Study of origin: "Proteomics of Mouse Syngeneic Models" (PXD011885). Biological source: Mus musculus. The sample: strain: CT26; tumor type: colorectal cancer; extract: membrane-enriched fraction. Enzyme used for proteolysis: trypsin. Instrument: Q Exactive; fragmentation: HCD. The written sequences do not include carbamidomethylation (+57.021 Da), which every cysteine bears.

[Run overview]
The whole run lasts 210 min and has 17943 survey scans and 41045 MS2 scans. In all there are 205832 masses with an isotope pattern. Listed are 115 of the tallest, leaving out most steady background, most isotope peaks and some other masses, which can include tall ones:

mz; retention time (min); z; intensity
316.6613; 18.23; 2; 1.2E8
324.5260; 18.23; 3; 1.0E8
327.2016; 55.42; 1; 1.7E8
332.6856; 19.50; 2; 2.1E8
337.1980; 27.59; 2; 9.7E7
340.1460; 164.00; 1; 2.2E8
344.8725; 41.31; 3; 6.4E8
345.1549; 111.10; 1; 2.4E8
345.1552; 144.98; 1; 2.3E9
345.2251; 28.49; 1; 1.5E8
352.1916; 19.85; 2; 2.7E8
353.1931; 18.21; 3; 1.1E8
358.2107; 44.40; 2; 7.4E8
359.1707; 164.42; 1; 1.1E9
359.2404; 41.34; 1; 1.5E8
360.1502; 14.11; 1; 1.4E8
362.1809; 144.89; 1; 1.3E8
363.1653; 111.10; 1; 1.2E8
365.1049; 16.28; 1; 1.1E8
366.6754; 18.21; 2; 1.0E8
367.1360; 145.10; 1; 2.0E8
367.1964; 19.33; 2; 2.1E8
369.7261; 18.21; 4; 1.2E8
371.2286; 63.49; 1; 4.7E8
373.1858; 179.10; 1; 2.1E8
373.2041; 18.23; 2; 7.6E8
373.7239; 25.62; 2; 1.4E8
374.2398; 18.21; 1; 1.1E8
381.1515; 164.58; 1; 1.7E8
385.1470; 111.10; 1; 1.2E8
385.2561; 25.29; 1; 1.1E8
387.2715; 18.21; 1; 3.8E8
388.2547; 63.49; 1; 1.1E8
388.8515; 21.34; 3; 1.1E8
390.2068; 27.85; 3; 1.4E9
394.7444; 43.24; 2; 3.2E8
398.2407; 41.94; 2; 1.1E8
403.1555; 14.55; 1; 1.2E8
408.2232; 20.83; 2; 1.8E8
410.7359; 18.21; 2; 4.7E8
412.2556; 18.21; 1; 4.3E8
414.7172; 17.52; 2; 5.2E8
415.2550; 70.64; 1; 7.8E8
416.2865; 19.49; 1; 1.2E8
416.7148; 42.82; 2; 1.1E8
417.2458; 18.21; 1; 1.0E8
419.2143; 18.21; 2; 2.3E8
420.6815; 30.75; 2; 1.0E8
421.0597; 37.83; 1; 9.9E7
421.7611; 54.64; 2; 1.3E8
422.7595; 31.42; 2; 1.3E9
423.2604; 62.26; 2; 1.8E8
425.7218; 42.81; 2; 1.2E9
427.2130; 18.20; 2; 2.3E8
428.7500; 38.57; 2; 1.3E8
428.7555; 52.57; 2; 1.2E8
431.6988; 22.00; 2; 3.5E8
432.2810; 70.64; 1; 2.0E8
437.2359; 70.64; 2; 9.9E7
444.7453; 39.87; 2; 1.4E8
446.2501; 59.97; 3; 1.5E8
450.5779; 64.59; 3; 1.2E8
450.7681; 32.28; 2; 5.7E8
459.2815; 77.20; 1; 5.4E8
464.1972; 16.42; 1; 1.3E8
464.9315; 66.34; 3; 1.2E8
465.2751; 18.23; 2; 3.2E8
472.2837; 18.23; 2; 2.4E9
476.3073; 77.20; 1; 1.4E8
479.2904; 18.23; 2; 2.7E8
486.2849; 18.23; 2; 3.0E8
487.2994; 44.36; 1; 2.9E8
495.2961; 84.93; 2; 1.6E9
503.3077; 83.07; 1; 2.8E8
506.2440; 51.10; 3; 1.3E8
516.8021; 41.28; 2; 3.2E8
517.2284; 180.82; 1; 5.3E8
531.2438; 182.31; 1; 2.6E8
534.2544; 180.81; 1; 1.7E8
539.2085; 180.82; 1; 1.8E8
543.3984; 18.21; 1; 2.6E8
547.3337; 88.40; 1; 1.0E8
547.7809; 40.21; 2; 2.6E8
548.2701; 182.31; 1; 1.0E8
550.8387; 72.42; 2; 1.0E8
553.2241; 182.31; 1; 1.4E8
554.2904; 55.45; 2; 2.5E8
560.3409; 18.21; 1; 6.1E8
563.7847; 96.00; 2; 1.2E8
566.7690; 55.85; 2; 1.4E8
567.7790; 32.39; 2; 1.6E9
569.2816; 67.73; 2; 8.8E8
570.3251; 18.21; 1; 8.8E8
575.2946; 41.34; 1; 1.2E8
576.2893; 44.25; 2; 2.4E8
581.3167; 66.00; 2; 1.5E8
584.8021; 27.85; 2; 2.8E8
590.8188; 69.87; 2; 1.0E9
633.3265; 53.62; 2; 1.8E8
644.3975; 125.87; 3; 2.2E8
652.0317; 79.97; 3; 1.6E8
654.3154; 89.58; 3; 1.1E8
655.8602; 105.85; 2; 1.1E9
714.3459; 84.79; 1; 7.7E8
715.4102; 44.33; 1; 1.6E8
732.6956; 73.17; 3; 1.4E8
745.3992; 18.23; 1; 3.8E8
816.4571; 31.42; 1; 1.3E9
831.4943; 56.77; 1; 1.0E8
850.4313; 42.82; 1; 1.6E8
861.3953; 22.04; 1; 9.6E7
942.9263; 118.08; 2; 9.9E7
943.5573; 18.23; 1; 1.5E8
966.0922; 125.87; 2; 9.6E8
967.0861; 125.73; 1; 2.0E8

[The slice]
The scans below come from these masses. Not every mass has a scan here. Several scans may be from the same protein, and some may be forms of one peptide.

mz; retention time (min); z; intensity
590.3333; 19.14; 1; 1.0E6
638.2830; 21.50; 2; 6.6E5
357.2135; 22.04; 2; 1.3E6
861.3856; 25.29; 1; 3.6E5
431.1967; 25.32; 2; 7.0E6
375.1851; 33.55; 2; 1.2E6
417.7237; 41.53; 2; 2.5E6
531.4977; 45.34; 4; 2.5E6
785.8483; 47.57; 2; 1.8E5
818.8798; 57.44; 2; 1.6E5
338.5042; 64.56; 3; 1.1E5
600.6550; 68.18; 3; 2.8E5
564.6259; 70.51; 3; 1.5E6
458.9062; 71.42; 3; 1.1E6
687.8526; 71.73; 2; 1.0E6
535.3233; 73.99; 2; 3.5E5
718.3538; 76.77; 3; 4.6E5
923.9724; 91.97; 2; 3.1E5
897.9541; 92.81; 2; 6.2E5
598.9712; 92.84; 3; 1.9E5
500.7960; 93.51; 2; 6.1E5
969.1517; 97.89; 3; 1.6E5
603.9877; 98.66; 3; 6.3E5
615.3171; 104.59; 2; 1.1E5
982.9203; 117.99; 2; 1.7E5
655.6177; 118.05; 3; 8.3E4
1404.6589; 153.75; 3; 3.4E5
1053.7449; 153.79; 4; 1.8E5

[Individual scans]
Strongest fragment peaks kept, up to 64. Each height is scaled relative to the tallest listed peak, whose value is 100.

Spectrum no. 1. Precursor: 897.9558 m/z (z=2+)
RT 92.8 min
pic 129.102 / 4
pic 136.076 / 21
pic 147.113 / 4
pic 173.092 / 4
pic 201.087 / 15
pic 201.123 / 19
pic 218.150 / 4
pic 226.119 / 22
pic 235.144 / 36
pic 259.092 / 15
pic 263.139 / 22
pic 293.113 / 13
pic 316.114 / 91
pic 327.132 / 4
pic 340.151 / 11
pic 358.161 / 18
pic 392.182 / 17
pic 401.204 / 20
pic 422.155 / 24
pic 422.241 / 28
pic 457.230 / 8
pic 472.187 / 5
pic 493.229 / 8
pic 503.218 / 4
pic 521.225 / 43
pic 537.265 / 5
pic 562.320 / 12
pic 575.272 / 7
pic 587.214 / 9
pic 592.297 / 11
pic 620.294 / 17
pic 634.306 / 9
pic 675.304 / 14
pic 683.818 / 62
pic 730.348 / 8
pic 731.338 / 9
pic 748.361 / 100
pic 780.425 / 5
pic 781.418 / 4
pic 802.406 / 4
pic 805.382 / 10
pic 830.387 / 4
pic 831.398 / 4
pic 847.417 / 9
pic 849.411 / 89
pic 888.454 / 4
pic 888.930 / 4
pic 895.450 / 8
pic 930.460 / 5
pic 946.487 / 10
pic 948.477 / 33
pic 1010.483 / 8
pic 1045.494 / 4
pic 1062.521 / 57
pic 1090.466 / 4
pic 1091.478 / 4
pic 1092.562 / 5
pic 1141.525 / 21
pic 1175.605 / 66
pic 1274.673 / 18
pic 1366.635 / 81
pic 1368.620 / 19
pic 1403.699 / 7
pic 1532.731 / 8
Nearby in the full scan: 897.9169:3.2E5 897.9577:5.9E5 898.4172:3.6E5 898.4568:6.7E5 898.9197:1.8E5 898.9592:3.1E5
Match: VYEEVLNVTPNDGFAK [fairly confident]
Assignments:
y7: 748.361
y8: 849.411
y11: 1175.605
y10: 1062.521
b4: 521.225
a2: 235.144
y9: 948.477
y4: 422.241
int YEE: 422.155
b2: 263.139
immonium Y: 136.076
y2-17: 201.123
int EEV: 358.161
y12: 1274.673
b5: 620.294
b3: 392.182
int EE: 259.092
int YE: 293.113
int EEV-18: 340.151
a5: 592.297
b8: 946.487
b7: 847.417
y7-17: 731.338
a4: 493.229
y7-18: 730.348
y13: 1403.699
y5: 537.265
y9-18: 930.460
int PND: 327.132
b4-18: 503.218
y8-18: 831.398
y10-17: 1045.494
b7-17: 830.387
y2: 218.150
y1: 147.113
y1-18: 129.102
Probably co-isolated: AEDIPQMDDAFSQTVK (2+), giving b2 201.087, b3 316.114, y5 562.320, y7 780.425, y8 895.450, y9 1010.483, y10 1141.525, y12 1366.635

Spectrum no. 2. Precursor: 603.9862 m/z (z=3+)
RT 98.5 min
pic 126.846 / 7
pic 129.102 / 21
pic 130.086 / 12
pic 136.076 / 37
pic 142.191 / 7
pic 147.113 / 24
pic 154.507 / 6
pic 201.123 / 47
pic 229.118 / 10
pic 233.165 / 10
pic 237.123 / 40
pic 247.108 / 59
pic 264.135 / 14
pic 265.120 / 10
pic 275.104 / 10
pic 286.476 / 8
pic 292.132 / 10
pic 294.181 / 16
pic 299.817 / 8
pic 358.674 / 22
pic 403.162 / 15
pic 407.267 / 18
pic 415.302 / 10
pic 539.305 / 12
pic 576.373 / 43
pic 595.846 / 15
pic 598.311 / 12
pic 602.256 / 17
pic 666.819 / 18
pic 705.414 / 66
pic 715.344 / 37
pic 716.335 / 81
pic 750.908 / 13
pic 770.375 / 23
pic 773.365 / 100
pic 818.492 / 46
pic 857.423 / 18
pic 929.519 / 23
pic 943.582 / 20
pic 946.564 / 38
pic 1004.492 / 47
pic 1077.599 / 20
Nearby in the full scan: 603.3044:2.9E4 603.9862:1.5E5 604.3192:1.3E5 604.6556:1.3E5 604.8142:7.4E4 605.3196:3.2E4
Match: QYQEALMQLESTLKK [confident]
Assignments:
b6-17: 716.335
y6: 705.414
y7: 818.492
y5: 576.373
y8: 946.564
immonium Y: 136.076
b6-18: 715.344
y1: 147.113
y8-17: 929.519
y1-18: 129.102
y9: 1077.599
b5-18: 602.256
y10^2+: 595.846
b3-17: 403.162
a2: 264.135
y13-18^2+: 750.908
y9^2+: 539.305
p-17^3+: 598.311
y1-17: 130.086
b2: 292.132
b2-17: 275.104

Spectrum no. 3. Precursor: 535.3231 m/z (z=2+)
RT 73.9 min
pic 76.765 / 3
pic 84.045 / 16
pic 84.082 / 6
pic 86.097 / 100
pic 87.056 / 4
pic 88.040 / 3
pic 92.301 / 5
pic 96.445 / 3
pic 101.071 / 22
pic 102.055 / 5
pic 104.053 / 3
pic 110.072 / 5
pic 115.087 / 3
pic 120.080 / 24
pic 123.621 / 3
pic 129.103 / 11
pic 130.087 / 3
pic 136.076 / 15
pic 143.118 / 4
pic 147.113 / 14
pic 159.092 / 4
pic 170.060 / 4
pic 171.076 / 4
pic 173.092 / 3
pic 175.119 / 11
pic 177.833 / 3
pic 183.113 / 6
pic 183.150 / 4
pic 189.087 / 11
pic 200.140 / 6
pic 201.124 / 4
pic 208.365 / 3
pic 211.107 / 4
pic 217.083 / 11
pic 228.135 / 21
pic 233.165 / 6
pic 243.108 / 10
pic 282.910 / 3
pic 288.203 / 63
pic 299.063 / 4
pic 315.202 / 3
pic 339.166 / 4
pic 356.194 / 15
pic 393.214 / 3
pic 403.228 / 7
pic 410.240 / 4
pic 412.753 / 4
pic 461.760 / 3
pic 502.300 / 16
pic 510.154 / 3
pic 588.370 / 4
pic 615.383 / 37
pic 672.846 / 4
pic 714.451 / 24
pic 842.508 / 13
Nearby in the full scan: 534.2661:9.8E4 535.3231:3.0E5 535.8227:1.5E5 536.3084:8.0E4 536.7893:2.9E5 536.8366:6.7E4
Match: LNQVIVDIR [confident]
Assignments:
immonium L/I: 86.097
y2: 288.203
y5: 615.383
y6: 714.451
immonium Q: 101.071
b2: 228.135
y4: 502.300
immonium Q-17: 84.045
b3: 356.194
y7: 842.508
y1: 175.119
int NQ: 243.108
y3: 403.228
a2: 200.140
b3-17: 339.166
b2-17: 211.107
immonium N: 87.056
y7-18^2+: 412.753
immonium D: 88.040

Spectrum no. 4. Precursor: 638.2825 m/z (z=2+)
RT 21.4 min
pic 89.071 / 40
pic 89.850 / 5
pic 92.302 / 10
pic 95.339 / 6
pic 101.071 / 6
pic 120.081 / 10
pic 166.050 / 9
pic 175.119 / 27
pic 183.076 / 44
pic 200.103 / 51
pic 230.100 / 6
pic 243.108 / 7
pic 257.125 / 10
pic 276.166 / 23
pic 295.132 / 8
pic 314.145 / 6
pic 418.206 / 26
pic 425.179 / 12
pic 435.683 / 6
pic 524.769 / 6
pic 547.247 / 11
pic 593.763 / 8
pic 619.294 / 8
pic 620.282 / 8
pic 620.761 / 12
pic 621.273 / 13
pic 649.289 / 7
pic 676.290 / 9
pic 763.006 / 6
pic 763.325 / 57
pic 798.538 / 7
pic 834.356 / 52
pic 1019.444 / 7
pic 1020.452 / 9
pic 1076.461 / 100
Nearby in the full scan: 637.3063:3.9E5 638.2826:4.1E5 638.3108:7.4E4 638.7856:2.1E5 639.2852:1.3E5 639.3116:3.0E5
Match: AQGGQASEEGADR [confident]
Assignments:
y11: 1076.461
y7: 763.325
y8: 834.356
b2: 200.103
b2-17: 183.076
y1: 175.119
y4: 418.206
b5-17: 425.179
y5: 547.247
b3: 257.125
y6: 676.290
y12-18^2+: 593.763
y10: 1019.444
int QGG: 243.108
b4: 314.145
immonium Q: 101.071

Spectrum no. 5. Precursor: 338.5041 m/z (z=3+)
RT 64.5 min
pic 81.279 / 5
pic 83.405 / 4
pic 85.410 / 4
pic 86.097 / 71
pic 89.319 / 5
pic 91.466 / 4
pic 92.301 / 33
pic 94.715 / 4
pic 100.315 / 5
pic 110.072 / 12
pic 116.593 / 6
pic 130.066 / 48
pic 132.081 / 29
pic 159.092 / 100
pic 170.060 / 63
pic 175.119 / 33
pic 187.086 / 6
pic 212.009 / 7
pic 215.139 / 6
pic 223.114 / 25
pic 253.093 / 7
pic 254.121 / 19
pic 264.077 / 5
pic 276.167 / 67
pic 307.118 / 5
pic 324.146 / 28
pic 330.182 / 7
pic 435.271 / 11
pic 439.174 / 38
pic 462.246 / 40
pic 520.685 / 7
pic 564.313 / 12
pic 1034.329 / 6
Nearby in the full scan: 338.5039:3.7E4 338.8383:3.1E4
Match: WHDIWTR [confident]
Assignments:
immonium W: 159.092
immonium L/I: 86.097
y2: 276.167
y3: 462.246
b3: 439.174
y1: 175.119
b2: 324.146
y3-17^2+: 223.114
immonium H: 110.072
int HD: 253.093

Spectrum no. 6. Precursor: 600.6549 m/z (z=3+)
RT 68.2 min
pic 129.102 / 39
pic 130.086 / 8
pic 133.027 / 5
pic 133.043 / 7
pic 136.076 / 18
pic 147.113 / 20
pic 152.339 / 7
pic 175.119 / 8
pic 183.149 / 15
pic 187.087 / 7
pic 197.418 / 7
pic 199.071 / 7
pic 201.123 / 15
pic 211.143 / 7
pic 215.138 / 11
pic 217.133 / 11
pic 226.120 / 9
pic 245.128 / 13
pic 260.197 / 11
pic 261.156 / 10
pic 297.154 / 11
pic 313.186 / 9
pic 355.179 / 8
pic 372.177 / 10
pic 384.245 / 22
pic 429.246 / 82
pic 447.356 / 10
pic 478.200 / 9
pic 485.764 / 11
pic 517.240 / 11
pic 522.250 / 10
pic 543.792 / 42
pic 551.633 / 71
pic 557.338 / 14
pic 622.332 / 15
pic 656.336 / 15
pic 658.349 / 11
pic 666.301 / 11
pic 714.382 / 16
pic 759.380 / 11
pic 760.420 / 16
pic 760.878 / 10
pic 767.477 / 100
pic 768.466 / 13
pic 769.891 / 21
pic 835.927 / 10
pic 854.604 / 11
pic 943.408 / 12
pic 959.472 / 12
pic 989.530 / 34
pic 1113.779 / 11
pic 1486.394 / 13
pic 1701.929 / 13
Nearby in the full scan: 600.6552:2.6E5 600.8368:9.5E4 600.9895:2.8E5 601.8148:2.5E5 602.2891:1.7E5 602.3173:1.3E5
Match: FPQALTCNTPLKPANK [confident]
Assignments:
y7: 767.477
y4: 429.246
y15^3+: 551.633
y1-18: 129.102
y7^2+: 384.245
y14-17^2+: 769.891
y1: 147.113
y13^2+: 714.382
y11^2+: 622.332
y5: 557.338
b2: 245.128
b6: 658.349
int PQA: 297.154
a2: 217.133
y2: 261.156
int QAL: 313.186
b3-18: 355.179
y1-17: 130.086
immonium C(cam): 133.043

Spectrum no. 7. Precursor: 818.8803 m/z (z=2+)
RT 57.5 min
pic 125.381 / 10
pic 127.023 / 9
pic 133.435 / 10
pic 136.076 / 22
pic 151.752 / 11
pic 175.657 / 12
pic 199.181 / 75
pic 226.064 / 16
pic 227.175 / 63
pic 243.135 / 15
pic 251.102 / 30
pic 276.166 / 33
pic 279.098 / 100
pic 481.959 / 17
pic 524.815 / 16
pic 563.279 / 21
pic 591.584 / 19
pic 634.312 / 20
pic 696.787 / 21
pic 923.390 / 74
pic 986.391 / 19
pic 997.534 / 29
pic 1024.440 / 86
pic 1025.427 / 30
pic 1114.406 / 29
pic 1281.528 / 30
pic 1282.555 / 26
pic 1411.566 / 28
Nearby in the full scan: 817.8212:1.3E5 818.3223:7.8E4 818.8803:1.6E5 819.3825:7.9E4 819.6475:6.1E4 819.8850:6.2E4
Match: LLEEQTCEAASETR [confident]
Assignments:
y9: 1024.440
a2: 199.181
y8: 923.390
b2: 227.175
y2: 276.166
y11: 1281.528
y5: 563.279
y12-18^2+: 696.787
y6: 634.312
int LE: 243.135

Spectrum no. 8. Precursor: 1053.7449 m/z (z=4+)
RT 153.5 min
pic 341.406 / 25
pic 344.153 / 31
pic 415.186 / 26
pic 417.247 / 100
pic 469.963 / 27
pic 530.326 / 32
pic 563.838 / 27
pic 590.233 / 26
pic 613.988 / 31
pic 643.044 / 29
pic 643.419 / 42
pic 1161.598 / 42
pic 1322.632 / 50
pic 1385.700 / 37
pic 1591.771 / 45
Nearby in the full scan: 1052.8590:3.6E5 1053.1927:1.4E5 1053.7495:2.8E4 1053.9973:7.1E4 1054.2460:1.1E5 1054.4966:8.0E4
Match: DVEAWFNTQTEELNQQVVSSSEQLQCCQTEIIELR [tentative]
Assignments:
y3: 417.247
y5: 643.419
y9: 1161.598
y4: 530.326
b4: 415.186

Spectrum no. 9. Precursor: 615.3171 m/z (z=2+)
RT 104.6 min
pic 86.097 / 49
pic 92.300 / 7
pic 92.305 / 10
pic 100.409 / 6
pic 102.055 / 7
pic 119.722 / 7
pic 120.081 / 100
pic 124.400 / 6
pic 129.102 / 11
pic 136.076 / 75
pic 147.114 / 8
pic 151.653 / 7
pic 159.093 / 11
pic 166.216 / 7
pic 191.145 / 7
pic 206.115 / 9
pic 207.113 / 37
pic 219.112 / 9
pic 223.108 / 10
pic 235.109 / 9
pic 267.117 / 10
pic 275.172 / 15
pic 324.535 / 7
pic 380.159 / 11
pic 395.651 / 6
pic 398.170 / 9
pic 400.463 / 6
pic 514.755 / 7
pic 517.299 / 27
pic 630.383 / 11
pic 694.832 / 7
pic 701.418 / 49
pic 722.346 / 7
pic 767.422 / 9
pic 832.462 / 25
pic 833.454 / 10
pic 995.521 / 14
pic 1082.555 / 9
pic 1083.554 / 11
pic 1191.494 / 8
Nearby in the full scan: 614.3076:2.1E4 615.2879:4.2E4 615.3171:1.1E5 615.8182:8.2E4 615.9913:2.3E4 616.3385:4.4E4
Match: FSYMAIIEGAK [confident]
Assignments:
immonium F: 120.081
immonium Y: 136.076
y7: 701.418
immonium L/I: 86.097
a2: 207.113
y5: 517.299
y8: 832.462
y3: 275.172
y9: 995.521
y6: 630.383
y1-18: 129.102
y10 M+1: 1083.554
b3-18: 380.159
b3: 398.170
b2: 235.109
y10: 1082.555
y1: 147.114
immonium E: 102.055

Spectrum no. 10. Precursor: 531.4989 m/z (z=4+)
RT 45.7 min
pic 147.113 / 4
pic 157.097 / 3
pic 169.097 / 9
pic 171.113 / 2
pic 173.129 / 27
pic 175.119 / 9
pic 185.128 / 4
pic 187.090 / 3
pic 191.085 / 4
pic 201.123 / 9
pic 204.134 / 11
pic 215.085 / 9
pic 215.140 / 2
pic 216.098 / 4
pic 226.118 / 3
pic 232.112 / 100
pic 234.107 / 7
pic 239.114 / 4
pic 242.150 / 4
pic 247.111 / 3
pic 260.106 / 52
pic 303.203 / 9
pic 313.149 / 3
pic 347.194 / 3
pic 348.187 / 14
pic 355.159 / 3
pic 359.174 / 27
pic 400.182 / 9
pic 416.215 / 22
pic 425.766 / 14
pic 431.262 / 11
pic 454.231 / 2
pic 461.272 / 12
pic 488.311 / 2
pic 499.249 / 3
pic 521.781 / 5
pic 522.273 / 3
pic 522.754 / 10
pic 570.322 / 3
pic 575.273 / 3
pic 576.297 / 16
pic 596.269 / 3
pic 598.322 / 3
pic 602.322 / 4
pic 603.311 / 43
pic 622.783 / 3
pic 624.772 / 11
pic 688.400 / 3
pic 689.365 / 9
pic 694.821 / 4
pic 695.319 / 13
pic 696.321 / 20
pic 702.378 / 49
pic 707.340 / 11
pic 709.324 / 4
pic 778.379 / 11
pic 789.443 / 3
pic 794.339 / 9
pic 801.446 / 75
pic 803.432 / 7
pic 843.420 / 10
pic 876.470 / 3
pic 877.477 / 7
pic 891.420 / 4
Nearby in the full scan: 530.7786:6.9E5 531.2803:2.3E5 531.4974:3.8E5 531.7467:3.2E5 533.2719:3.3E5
Match: HTHIDKPDCSGPAMDISNK [fairly confident]
Assignments:
y5: 576.297
y3: 348.187
y4: 461.272
y6: 707.340
b11^2+: 624.772
y7: 778.379
b2: 239.114
y1: 147.113
b10^2+: 596.269
Probably co-isolated: CVVVGDGAVGK (2+), giving y2 204.134, b2 260.106, y3 303.203, b3 359.174, y5 431.262, y7 603.311, y8 702.378, y9 801.446

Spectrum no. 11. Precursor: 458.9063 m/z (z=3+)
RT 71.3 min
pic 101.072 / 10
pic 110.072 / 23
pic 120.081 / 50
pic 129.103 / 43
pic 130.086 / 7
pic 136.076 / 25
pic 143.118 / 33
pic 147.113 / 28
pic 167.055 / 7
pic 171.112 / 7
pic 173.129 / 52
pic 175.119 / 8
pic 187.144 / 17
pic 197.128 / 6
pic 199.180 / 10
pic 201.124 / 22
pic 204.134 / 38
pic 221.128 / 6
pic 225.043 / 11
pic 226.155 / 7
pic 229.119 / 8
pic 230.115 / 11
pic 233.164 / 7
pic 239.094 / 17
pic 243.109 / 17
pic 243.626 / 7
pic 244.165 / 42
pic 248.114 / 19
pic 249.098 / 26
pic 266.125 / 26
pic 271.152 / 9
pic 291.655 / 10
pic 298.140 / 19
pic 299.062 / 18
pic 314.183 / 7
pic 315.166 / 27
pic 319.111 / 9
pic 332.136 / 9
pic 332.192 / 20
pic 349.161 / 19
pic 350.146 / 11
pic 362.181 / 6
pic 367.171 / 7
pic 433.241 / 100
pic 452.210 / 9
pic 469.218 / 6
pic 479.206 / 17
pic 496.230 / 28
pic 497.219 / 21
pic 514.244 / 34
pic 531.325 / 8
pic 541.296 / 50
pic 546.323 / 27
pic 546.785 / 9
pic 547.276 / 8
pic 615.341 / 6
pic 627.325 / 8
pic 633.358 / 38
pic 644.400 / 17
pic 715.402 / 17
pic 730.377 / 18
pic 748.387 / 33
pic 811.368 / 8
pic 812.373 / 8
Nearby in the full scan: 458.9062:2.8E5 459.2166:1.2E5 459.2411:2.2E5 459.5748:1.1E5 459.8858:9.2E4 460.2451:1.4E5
Match: QHTFIDSLTQGK [confident]
Assignments:
y4: 433.241
int SL-28: 173.129
immonium F: 120.081
y1-18: 129.103
y2: 204.134
y6: 633.358
b4: 514.244
y7: 748.387
y1: 147.113
b4-18: 496.230
y5: 546.323
y3-17: 315.166
b2: 266.125
b2-17: 249.098
immonium H: 110.072
int SL: 201.124
b4-17: 497.219
y3: 332.192
b2-18: 248.114
b3-18: 349.161
y7-18: 730.377
int TQ: 230.115
b3-17: 350.146
a1: 101.072
y10-17^2+: 546.785
b5: 627.325
b7-18 M+1: 812.373
b7-18: 811.368
int ID: 229.119
y1-17: 130.086
y3-18: 314.183
b3: 367.171
y6-18: 615.341

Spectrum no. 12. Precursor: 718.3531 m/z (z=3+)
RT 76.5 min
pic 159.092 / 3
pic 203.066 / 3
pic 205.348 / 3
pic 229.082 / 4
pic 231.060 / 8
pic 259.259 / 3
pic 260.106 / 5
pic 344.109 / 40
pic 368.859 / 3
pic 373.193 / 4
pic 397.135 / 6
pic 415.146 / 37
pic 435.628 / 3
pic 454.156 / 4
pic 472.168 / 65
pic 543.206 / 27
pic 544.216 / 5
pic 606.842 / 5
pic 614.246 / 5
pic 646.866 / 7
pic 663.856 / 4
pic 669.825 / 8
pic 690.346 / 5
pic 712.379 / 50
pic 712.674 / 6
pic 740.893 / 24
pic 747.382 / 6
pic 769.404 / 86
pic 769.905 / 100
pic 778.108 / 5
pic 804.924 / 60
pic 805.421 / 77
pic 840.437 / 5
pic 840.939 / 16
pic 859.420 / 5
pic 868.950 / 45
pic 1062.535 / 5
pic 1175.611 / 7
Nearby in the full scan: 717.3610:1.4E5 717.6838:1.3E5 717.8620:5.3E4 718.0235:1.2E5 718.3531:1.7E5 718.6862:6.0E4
Match: DTQAGAQDPVNKRSSSYATR selected as M+1 [tentative]; or TTWMKADEVEKSSSGMPIR [doubtful]
Assignments for the leading candidate:
y14^2+ M+1: 805.421
y14^2+: 804.924
y16^2+: 868.950
y13^2+: 740.893
y15^2+ M+1: 840.939
y15^2+: 840.437

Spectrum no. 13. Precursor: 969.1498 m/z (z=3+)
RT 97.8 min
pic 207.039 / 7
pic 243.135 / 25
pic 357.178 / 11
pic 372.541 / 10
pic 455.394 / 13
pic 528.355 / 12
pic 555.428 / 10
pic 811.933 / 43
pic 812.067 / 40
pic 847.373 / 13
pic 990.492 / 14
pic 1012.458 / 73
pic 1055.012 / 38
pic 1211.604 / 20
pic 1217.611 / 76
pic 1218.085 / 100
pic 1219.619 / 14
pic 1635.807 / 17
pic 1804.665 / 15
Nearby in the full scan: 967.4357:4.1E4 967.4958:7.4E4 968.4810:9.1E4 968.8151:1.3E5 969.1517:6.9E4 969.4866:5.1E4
Match: IEVGAPDLENTEPIDVAKPCSPMPAPR selected as M+2 [fairly confident]
Assignments:
y19^2+: 1055.012
b2: 243.135
y11: 1211.604
y18^2+: 990.492
int LEN: 357.178

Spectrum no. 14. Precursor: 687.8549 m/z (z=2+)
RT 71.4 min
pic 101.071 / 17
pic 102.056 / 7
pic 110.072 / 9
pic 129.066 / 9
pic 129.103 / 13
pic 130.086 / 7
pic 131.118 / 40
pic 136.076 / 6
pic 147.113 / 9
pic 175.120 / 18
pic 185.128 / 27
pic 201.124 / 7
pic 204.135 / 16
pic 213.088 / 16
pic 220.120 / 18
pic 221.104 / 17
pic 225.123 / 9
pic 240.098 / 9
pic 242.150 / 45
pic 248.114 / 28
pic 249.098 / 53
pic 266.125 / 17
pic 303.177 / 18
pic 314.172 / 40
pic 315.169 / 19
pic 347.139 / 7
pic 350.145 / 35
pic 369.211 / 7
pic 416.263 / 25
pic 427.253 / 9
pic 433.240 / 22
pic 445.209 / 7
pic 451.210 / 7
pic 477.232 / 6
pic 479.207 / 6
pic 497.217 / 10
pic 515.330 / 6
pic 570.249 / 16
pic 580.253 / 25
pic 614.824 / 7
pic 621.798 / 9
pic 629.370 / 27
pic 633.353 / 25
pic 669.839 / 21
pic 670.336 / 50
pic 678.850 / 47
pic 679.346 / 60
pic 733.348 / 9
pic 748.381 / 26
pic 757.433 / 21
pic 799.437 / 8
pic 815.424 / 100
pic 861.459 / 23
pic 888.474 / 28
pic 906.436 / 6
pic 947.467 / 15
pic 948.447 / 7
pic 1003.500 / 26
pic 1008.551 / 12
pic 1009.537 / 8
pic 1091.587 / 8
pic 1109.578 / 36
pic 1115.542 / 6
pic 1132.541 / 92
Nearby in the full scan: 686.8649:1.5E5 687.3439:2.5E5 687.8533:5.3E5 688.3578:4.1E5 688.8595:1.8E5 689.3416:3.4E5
The same neutral mass as scan 11, in a different charge state and at about the same time. Shared peaks include scan 11's b2, y1, y2, y4, y6 and y7.
Match: QHTFIDSLTQGK [confident]
Assignments:
p-17^2+: 679.346
b2-17: 249.098
p-18^2+: 678.850
y10: 1109.578
b3-17: 350.145
b2-18: 248.114
y7: 748.381
y6: 633.353
y8: 861.459
y4: 433.240
y3-17: 315.169
a1: 101.071
b2: 266.125
y2: 204.135
y1-18: 129.103
b4-17: 497.217
immonium H: 110.072
y1: 147.113
y10-18: 1091.587
y11-18^2+: 614.824
y1-17: 130.086
int TFID: 477.232

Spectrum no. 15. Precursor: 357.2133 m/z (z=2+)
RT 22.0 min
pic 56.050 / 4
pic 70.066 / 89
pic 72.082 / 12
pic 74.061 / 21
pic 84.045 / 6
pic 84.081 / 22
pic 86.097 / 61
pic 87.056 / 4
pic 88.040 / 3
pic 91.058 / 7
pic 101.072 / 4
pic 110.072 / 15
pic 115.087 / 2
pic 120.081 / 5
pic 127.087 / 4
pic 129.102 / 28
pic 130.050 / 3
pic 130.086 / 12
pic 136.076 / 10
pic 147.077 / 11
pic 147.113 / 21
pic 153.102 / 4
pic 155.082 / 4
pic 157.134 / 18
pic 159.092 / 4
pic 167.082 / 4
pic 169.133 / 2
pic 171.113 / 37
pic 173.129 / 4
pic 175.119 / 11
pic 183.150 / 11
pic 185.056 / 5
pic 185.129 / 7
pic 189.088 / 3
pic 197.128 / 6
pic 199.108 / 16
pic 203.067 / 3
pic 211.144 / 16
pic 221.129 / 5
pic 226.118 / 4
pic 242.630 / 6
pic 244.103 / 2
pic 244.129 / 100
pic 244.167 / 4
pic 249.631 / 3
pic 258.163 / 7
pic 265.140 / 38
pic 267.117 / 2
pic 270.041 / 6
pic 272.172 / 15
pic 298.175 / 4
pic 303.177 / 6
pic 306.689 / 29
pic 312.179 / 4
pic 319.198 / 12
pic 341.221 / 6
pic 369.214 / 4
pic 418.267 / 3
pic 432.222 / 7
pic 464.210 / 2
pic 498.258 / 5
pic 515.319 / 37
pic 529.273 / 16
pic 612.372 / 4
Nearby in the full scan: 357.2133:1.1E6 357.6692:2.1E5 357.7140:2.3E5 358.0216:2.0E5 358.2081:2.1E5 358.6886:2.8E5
Match: TPPVTAK [confident]
Assignments:
immonium P: 70.066
y5: 515.319
a2: 171.113
y6^2+: 306.689
y1-18: 129.102
immonium K-17: 84.081
a1: 74.061
y1: 147.113
b2: 199.108
y3: 319.198
y1-17: 130.086
immonium V: 72.082
y5^2+: 258.163
y6-17^2+: 298.175
int PVTA: 369.214
y6: 612.372
y4: 418.267

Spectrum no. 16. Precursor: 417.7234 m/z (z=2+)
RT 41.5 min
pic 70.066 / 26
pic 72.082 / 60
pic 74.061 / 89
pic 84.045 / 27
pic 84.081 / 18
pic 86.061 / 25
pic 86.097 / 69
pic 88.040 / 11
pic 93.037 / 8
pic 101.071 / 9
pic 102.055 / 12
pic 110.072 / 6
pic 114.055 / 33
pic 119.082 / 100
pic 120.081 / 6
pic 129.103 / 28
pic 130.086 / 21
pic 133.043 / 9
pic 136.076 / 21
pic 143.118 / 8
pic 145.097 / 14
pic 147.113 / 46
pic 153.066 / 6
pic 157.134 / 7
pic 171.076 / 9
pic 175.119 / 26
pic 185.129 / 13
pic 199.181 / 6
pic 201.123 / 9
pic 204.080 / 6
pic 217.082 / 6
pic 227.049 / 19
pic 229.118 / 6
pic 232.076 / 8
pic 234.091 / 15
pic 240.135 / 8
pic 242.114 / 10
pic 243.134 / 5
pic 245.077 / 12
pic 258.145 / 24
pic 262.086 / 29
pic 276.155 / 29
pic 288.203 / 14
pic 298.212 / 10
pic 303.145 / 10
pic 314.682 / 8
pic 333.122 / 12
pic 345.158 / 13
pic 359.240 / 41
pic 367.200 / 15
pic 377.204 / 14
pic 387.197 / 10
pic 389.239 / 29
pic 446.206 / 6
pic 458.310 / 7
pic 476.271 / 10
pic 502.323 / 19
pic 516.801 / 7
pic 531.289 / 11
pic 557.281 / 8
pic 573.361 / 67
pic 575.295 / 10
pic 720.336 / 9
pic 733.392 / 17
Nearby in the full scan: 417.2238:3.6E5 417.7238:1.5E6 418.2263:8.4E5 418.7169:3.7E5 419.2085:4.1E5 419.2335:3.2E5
Match: TCALLEK [confident]
Assignments:
a1: 74.061
immonium L/I: 86.097
y5: 573.361
y1: 147.113
y2: 276.155
y3: 389.239
b2: 262.086
y1-18: 129.103
immonium E-18: 84.045
y2-18: 258.145
y1-17: 130.086
y4: 502.323
immonium K-17: 84.081
y6: 733.392
y6^2+: 367.200
a2: 234.091
int CAL: 345.158
immonium E: 102.055
b3: 333.122
int ALL: 298.212
immonium C(cam): 133.043
b4: 446.206

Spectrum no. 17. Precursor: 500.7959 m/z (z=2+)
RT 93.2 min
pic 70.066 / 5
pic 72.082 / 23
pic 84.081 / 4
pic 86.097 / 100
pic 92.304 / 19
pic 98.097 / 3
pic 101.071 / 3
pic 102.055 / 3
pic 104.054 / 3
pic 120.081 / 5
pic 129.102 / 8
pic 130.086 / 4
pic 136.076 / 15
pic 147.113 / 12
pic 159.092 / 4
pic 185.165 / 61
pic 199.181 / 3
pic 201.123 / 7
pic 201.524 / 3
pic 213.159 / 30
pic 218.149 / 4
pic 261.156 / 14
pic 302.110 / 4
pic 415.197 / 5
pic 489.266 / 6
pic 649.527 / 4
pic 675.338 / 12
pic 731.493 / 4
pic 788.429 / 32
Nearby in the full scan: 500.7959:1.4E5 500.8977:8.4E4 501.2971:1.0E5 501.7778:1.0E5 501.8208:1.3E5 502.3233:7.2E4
Match: LVLWDINK [confident]
Assignments:
immonium L/I: 86.097
a2: 185.165
y6: 788.429
b2: 213.159
immonium V: 72.082
y2: 261.156
y5: 675.338
y1: 147.113
y1-18: 129.102
y4: 489.266
int LWD: 415.197
y1-17: 130.086
int WD: 302.110
immonium W: 159.092
immonium K-17: 84.081

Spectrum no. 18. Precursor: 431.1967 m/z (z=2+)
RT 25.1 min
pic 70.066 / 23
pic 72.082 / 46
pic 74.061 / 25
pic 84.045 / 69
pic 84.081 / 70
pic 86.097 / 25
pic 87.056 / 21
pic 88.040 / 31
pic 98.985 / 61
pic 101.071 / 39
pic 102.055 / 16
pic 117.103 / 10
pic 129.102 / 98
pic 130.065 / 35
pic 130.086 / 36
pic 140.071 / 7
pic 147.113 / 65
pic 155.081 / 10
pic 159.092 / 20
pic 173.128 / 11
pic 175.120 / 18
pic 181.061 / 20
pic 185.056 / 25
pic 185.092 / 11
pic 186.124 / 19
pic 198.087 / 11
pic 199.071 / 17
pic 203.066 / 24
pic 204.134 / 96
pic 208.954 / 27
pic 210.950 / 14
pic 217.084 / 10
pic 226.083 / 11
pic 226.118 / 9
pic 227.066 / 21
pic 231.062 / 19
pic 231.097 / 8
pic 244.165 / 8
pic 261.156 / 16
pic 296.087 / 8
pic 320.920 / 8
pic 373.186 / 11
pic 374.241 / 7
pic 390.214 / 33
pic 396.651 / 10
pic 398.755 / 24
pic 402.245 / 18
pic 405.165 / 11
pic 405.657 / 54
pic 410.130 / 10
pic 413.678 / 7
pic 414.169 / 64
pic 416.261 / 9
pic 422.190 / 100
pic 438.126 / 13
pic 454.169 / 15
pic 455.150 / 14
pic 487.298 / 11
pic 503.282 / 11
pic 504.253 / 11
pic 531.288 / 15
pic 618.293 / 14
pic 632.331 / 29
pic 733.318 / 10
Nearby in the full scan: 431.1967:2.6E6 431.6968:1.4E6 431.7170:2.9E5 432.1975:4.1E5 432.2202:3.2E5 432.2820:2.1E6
Match: QDNNWGK [confident]
Assignments:
p-18^2+: 422.190
y1-18: 129.102
y2: 204.134
immonium K-17: 84.081
immonium Q-17: 84.045
y1: 147.113
a1: 101.071
y1-17: 130.086
y3: 390.214
immonium D: 88.040
b2-17: 227.066
immonium N: 87.056
immonium W: 159.092
y2-18: 186.124
b4-18: 454.169
b4-17: 455.150
y5: 618.293
b2-18: 226.083
y4: 504.253
y3-17: 373.186
y6: 733.318

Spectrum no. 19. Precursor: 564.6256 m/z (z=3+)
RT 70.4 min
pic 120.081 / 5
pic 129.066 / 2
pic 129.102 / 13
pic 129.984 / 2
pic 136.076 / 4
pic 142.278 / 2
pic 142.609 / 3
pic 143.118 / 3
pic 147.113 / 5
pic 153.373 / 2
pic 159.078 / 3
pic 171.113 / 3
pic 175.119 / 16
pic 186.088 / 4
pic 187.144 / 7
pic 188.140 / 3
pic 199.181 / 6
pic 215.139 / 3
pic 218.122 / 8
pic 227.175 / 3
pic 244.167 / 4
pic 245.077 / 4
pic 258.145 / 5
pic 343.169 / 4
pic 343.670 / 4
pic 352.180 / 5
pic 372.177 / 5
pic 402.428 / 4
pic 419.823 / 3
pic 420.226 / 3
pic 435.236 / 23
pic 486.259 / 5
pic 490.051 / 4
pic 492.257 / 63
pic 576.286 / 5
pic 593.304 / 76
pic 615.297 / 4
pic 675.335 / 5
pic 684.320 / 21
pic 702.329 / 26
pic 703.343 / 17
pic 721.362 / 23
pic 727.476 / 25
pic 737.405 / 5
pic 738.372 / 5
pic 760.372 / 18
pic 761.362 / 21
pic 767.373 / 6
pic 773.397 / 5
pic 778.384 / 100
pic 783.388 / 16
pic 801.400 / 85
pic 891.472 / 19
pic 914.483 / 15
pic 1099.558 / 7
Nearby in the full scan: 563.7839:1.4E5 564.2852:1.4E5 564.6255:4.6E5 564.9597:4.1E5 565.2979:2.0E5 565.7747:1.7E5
Match: KELDESVLGQTGPYR [confident]
Assignments:
y7: 778.384
b7: 801.400
y5: 593.304
y4: 492.257
b6: 702.329
y3: 435.236
y6: 721.362
b6-18: 684.320
y7-17: 761.362
y8: 891.472
y7-18: 760.372
b7-18: 783.388
y1: 175.119
b8: 914.483
y3^2+: 218.122
b10: 1099.558
y6-18^2+: 352.180
b4: 486.259
b2: 258.145
int GQ: 186.088
b5: 615.297
immonium Y: 136.076
int DE: 245.077
int LG: 171.113
int LG-28: 143.118
int TG: 159.078

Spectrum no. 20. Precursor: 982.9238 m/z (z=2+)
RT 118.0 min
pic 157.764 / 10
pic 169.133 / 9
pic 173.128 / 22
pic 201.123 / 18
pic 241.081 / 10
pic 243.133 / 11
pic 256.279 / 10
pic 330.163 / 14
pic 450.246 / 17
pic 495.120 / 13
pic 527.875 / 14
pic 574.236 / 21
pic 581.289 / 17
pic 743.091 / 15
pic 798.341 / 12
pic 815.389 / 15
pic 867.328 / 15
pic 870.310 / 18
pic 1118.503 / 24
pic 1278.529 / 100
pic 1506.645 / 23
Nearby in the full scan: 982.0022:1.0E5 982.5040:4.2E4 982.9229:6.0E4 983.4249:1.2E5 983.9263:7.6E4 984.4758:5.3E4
Match: SLEEDICSDTSFMFQR [confident]
Assignments:
y10: 1278.529
y9: 1118.503
y12: 1506.645
a2: 173.128
b5: 574.236
b2: 201.123
y3: 450.246
y4: 581.289
y6: 815.389
b3: 330.163
int LE: 243.133

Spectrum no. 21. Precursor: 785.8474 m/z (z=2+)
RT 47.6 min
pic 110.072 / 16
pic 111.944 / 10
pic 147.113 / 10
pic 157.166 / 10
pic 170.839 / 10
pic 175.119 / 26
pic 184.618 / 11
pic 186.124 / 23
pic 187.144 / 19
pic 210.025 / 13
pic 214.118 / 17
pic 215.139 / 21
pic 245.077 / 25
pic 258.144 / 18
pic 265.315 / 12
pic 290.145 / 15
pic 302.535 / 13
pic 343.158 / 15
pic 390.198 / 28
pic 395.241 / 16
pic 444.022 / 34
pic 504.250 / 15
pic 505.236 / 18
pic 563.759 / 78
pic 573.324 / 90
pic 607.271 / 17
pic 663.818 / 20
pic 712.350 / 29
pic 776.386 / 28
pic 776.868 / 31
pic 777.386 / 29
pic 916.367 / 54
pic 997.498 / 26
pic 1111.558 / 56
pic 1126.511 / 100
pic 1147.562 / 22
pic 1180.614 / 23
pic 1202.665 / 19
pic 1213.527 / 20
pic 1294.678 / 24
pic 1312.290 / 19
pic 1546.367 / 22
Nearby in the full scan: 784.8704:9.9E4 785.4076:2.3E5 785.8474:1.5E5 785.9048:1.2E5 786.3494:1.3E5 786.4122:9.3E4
Match: EDLSPICDHSQNR [confident]
Assignments:
y9: 1126.511
y9^2+: 563.759
y7: 916.367
y1: 175.119
b2: 245.077
y10: 1213.527
y11^2+: 663.818
y10^2+: 607.271
immonium H: 110.072
y4: 504.250

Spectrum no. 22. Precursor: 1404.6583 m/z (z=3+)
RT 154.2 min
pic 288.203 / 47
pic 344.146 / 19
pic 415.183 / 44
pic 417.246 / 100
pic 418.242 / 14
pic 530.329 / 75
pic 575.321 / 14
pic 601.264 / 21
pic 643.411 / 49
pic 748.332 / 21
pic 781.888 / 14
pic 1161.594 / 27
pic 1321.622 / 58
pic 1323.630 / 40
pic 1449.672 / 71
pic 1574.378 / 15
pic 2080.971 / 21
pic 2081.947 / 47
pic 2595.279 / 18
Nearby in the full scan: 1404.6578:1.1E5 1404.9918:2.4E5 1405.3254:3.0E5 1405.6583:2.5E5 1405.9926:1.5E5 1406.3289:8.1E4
Match: DVEAWFNTQTEELNQQVVSSSEQLQCCQTEIIELR [fairly confident]
Assignments:
y3: 417.246
y4: 530.329
y11: 1449.672
y10: 1321.622
y5: 643.411
y2: 288.203
b4: 415.183
y9: 1161.594
y17: 2080.971
b5: 601.264
b6: 748.332
b3: 344.146
y12^2+: 781.888

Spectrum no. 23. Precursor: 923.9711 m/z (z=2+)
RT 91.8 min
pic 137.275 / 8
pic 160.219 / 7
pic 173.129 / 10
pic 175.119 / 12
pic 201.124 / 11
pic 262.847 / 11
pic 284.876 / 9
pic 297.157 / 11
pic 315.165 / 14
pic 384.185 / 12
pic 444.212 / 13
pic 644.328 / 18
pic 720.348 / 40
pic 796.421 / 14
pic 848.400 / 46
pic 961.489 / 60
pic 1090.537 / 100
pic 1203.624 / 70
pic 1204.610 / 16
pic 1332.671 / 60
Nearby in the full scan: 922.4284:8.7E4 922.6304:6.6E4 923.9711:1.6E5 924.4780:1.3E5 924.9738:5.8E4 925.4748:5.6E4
Match: TVNSLEIELQAQQSMR [confident]
Assignments:
y9: 1090.537
y10: 1203.624
y8: 961.489
y11: 1332.671
y7: 848.400
y6: 720.348
b6: 644.328
b3: 315.165
int NSLE: 444.212
y1: 175.119
b4-18: 384.185
b2: 201.124
b3-18: 297.157
a2: 173.129

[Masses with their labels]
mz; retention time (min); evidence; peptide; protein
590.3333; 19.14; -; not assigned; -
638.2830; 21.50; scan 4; AQGGQASEEGADR; Lyar
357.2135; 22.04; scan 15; TPPVTAK; Dhcr7
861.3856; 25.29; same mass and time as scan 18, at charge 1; QDNNWGK; Lgals3
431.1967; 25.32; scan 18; QDNNWGK; Lgals3
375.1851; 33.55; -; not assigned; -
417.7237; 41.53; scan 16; TCALLEK; Asph
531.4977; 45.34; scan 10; HTHIDKPDCSGPAMDISNK; Tm9sf2
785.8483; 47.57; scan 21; EDLSPICDHSQNR; Ptpn2
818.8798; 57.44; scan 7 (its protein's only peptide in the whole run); LLEEQTCEAASETR; Akap8 (rests on one peptide)
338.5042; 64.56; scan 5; WHDIWTR; Nemp1
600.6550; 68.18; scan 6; FPQALTCNTPLKPANK; Lemd3
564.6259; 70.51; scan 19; KELDESVLGQTGPYR; Timm44
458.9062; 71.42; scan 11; QHTFIDSLTQGK; Cyp20a1
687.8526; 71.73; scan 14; QHTFIDSLTQGK; Cyp20a1
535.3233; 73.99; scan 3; LNQVIVDIR; Anln
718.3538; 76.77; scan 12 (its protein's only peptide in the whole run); DTQAGAQDPVNKRSSSYATR selected as M+1 (uncertain); Dennd4c, if the peptide is right (rests on one peptide)
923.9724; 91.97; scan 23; TVNSLEIELQAQQSMR; Krt36 (or a close relative), a contaminant
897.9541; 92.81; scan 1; VYEEVLNVTPNDGFAK; Asph
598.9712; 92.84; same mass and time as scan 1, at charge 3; VYEEVLNVTPNDGFAK; Asph
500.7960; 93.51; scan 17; LVLWDINK; Hsd17b11 (or a close relative)
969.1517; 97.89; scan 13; IEVGAPDLENTEPIDVAKPCSPMPAPR selected as M+2; Anln
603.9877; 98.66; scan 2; QYQEALMQLESTLKK; Cyp20a1
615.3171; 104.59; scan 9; FSYMAIIEGAK; Ptpn2
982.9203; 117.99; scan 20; SLEEDICSDTSFMFQR; Anxa4
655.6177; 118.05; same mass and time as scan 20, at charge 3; SLEEDICSDTSFMFQR; Anxa4
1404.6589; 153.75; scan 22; DVEAWFNTQTEELNQQVVSSSEQLQCCQTEIIELR; Krt36 (or a close relative), a contaminant
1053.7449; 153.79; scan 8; DVEAWFNTQTEELNQQVVSSSEQLQCCQTEIIELR (uncertain); Krt36 (or a close relative), a contaminant, if the peptide is right

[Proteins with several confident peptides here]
- Scans 1 and 16: 2 peptides of Aspartyl/asparaginyl beta-hydroxylase (Asph, Q8BSY0). These scans cover residues 459-474 and 630-636 of its 741 residues.
- Scans 2, 11 and 14: 2 peptides of Cytochrome P450 20A1 (Cyp20a1, Q8BKE6). These scans cover residues 223-237 and 249-260 of its 462 residues.
- Scans 3 and 13: 2 peptides of Anillin (Anln, Q8K298). These scans cover residues 76-102 and 1099-1107 of its 1121 residues.
- Scans 9 and 21: 2 peptides of Tyrosine-protein phosphatase non-receptor type 2 (Ptpn2, Q06180). These scans cover residues 267-277 and 295-307 of its 406 residues.
- Scans 22 and 23: 2 peptides of Keratin, type I cuticular Ha6 (Krt36, B1AQ75), a common contaminant. These scans cover residues 279-313 and 315-330 of its 473 residues. 1 of the peptides could also come from a close relative. Scan 8 may belong here too.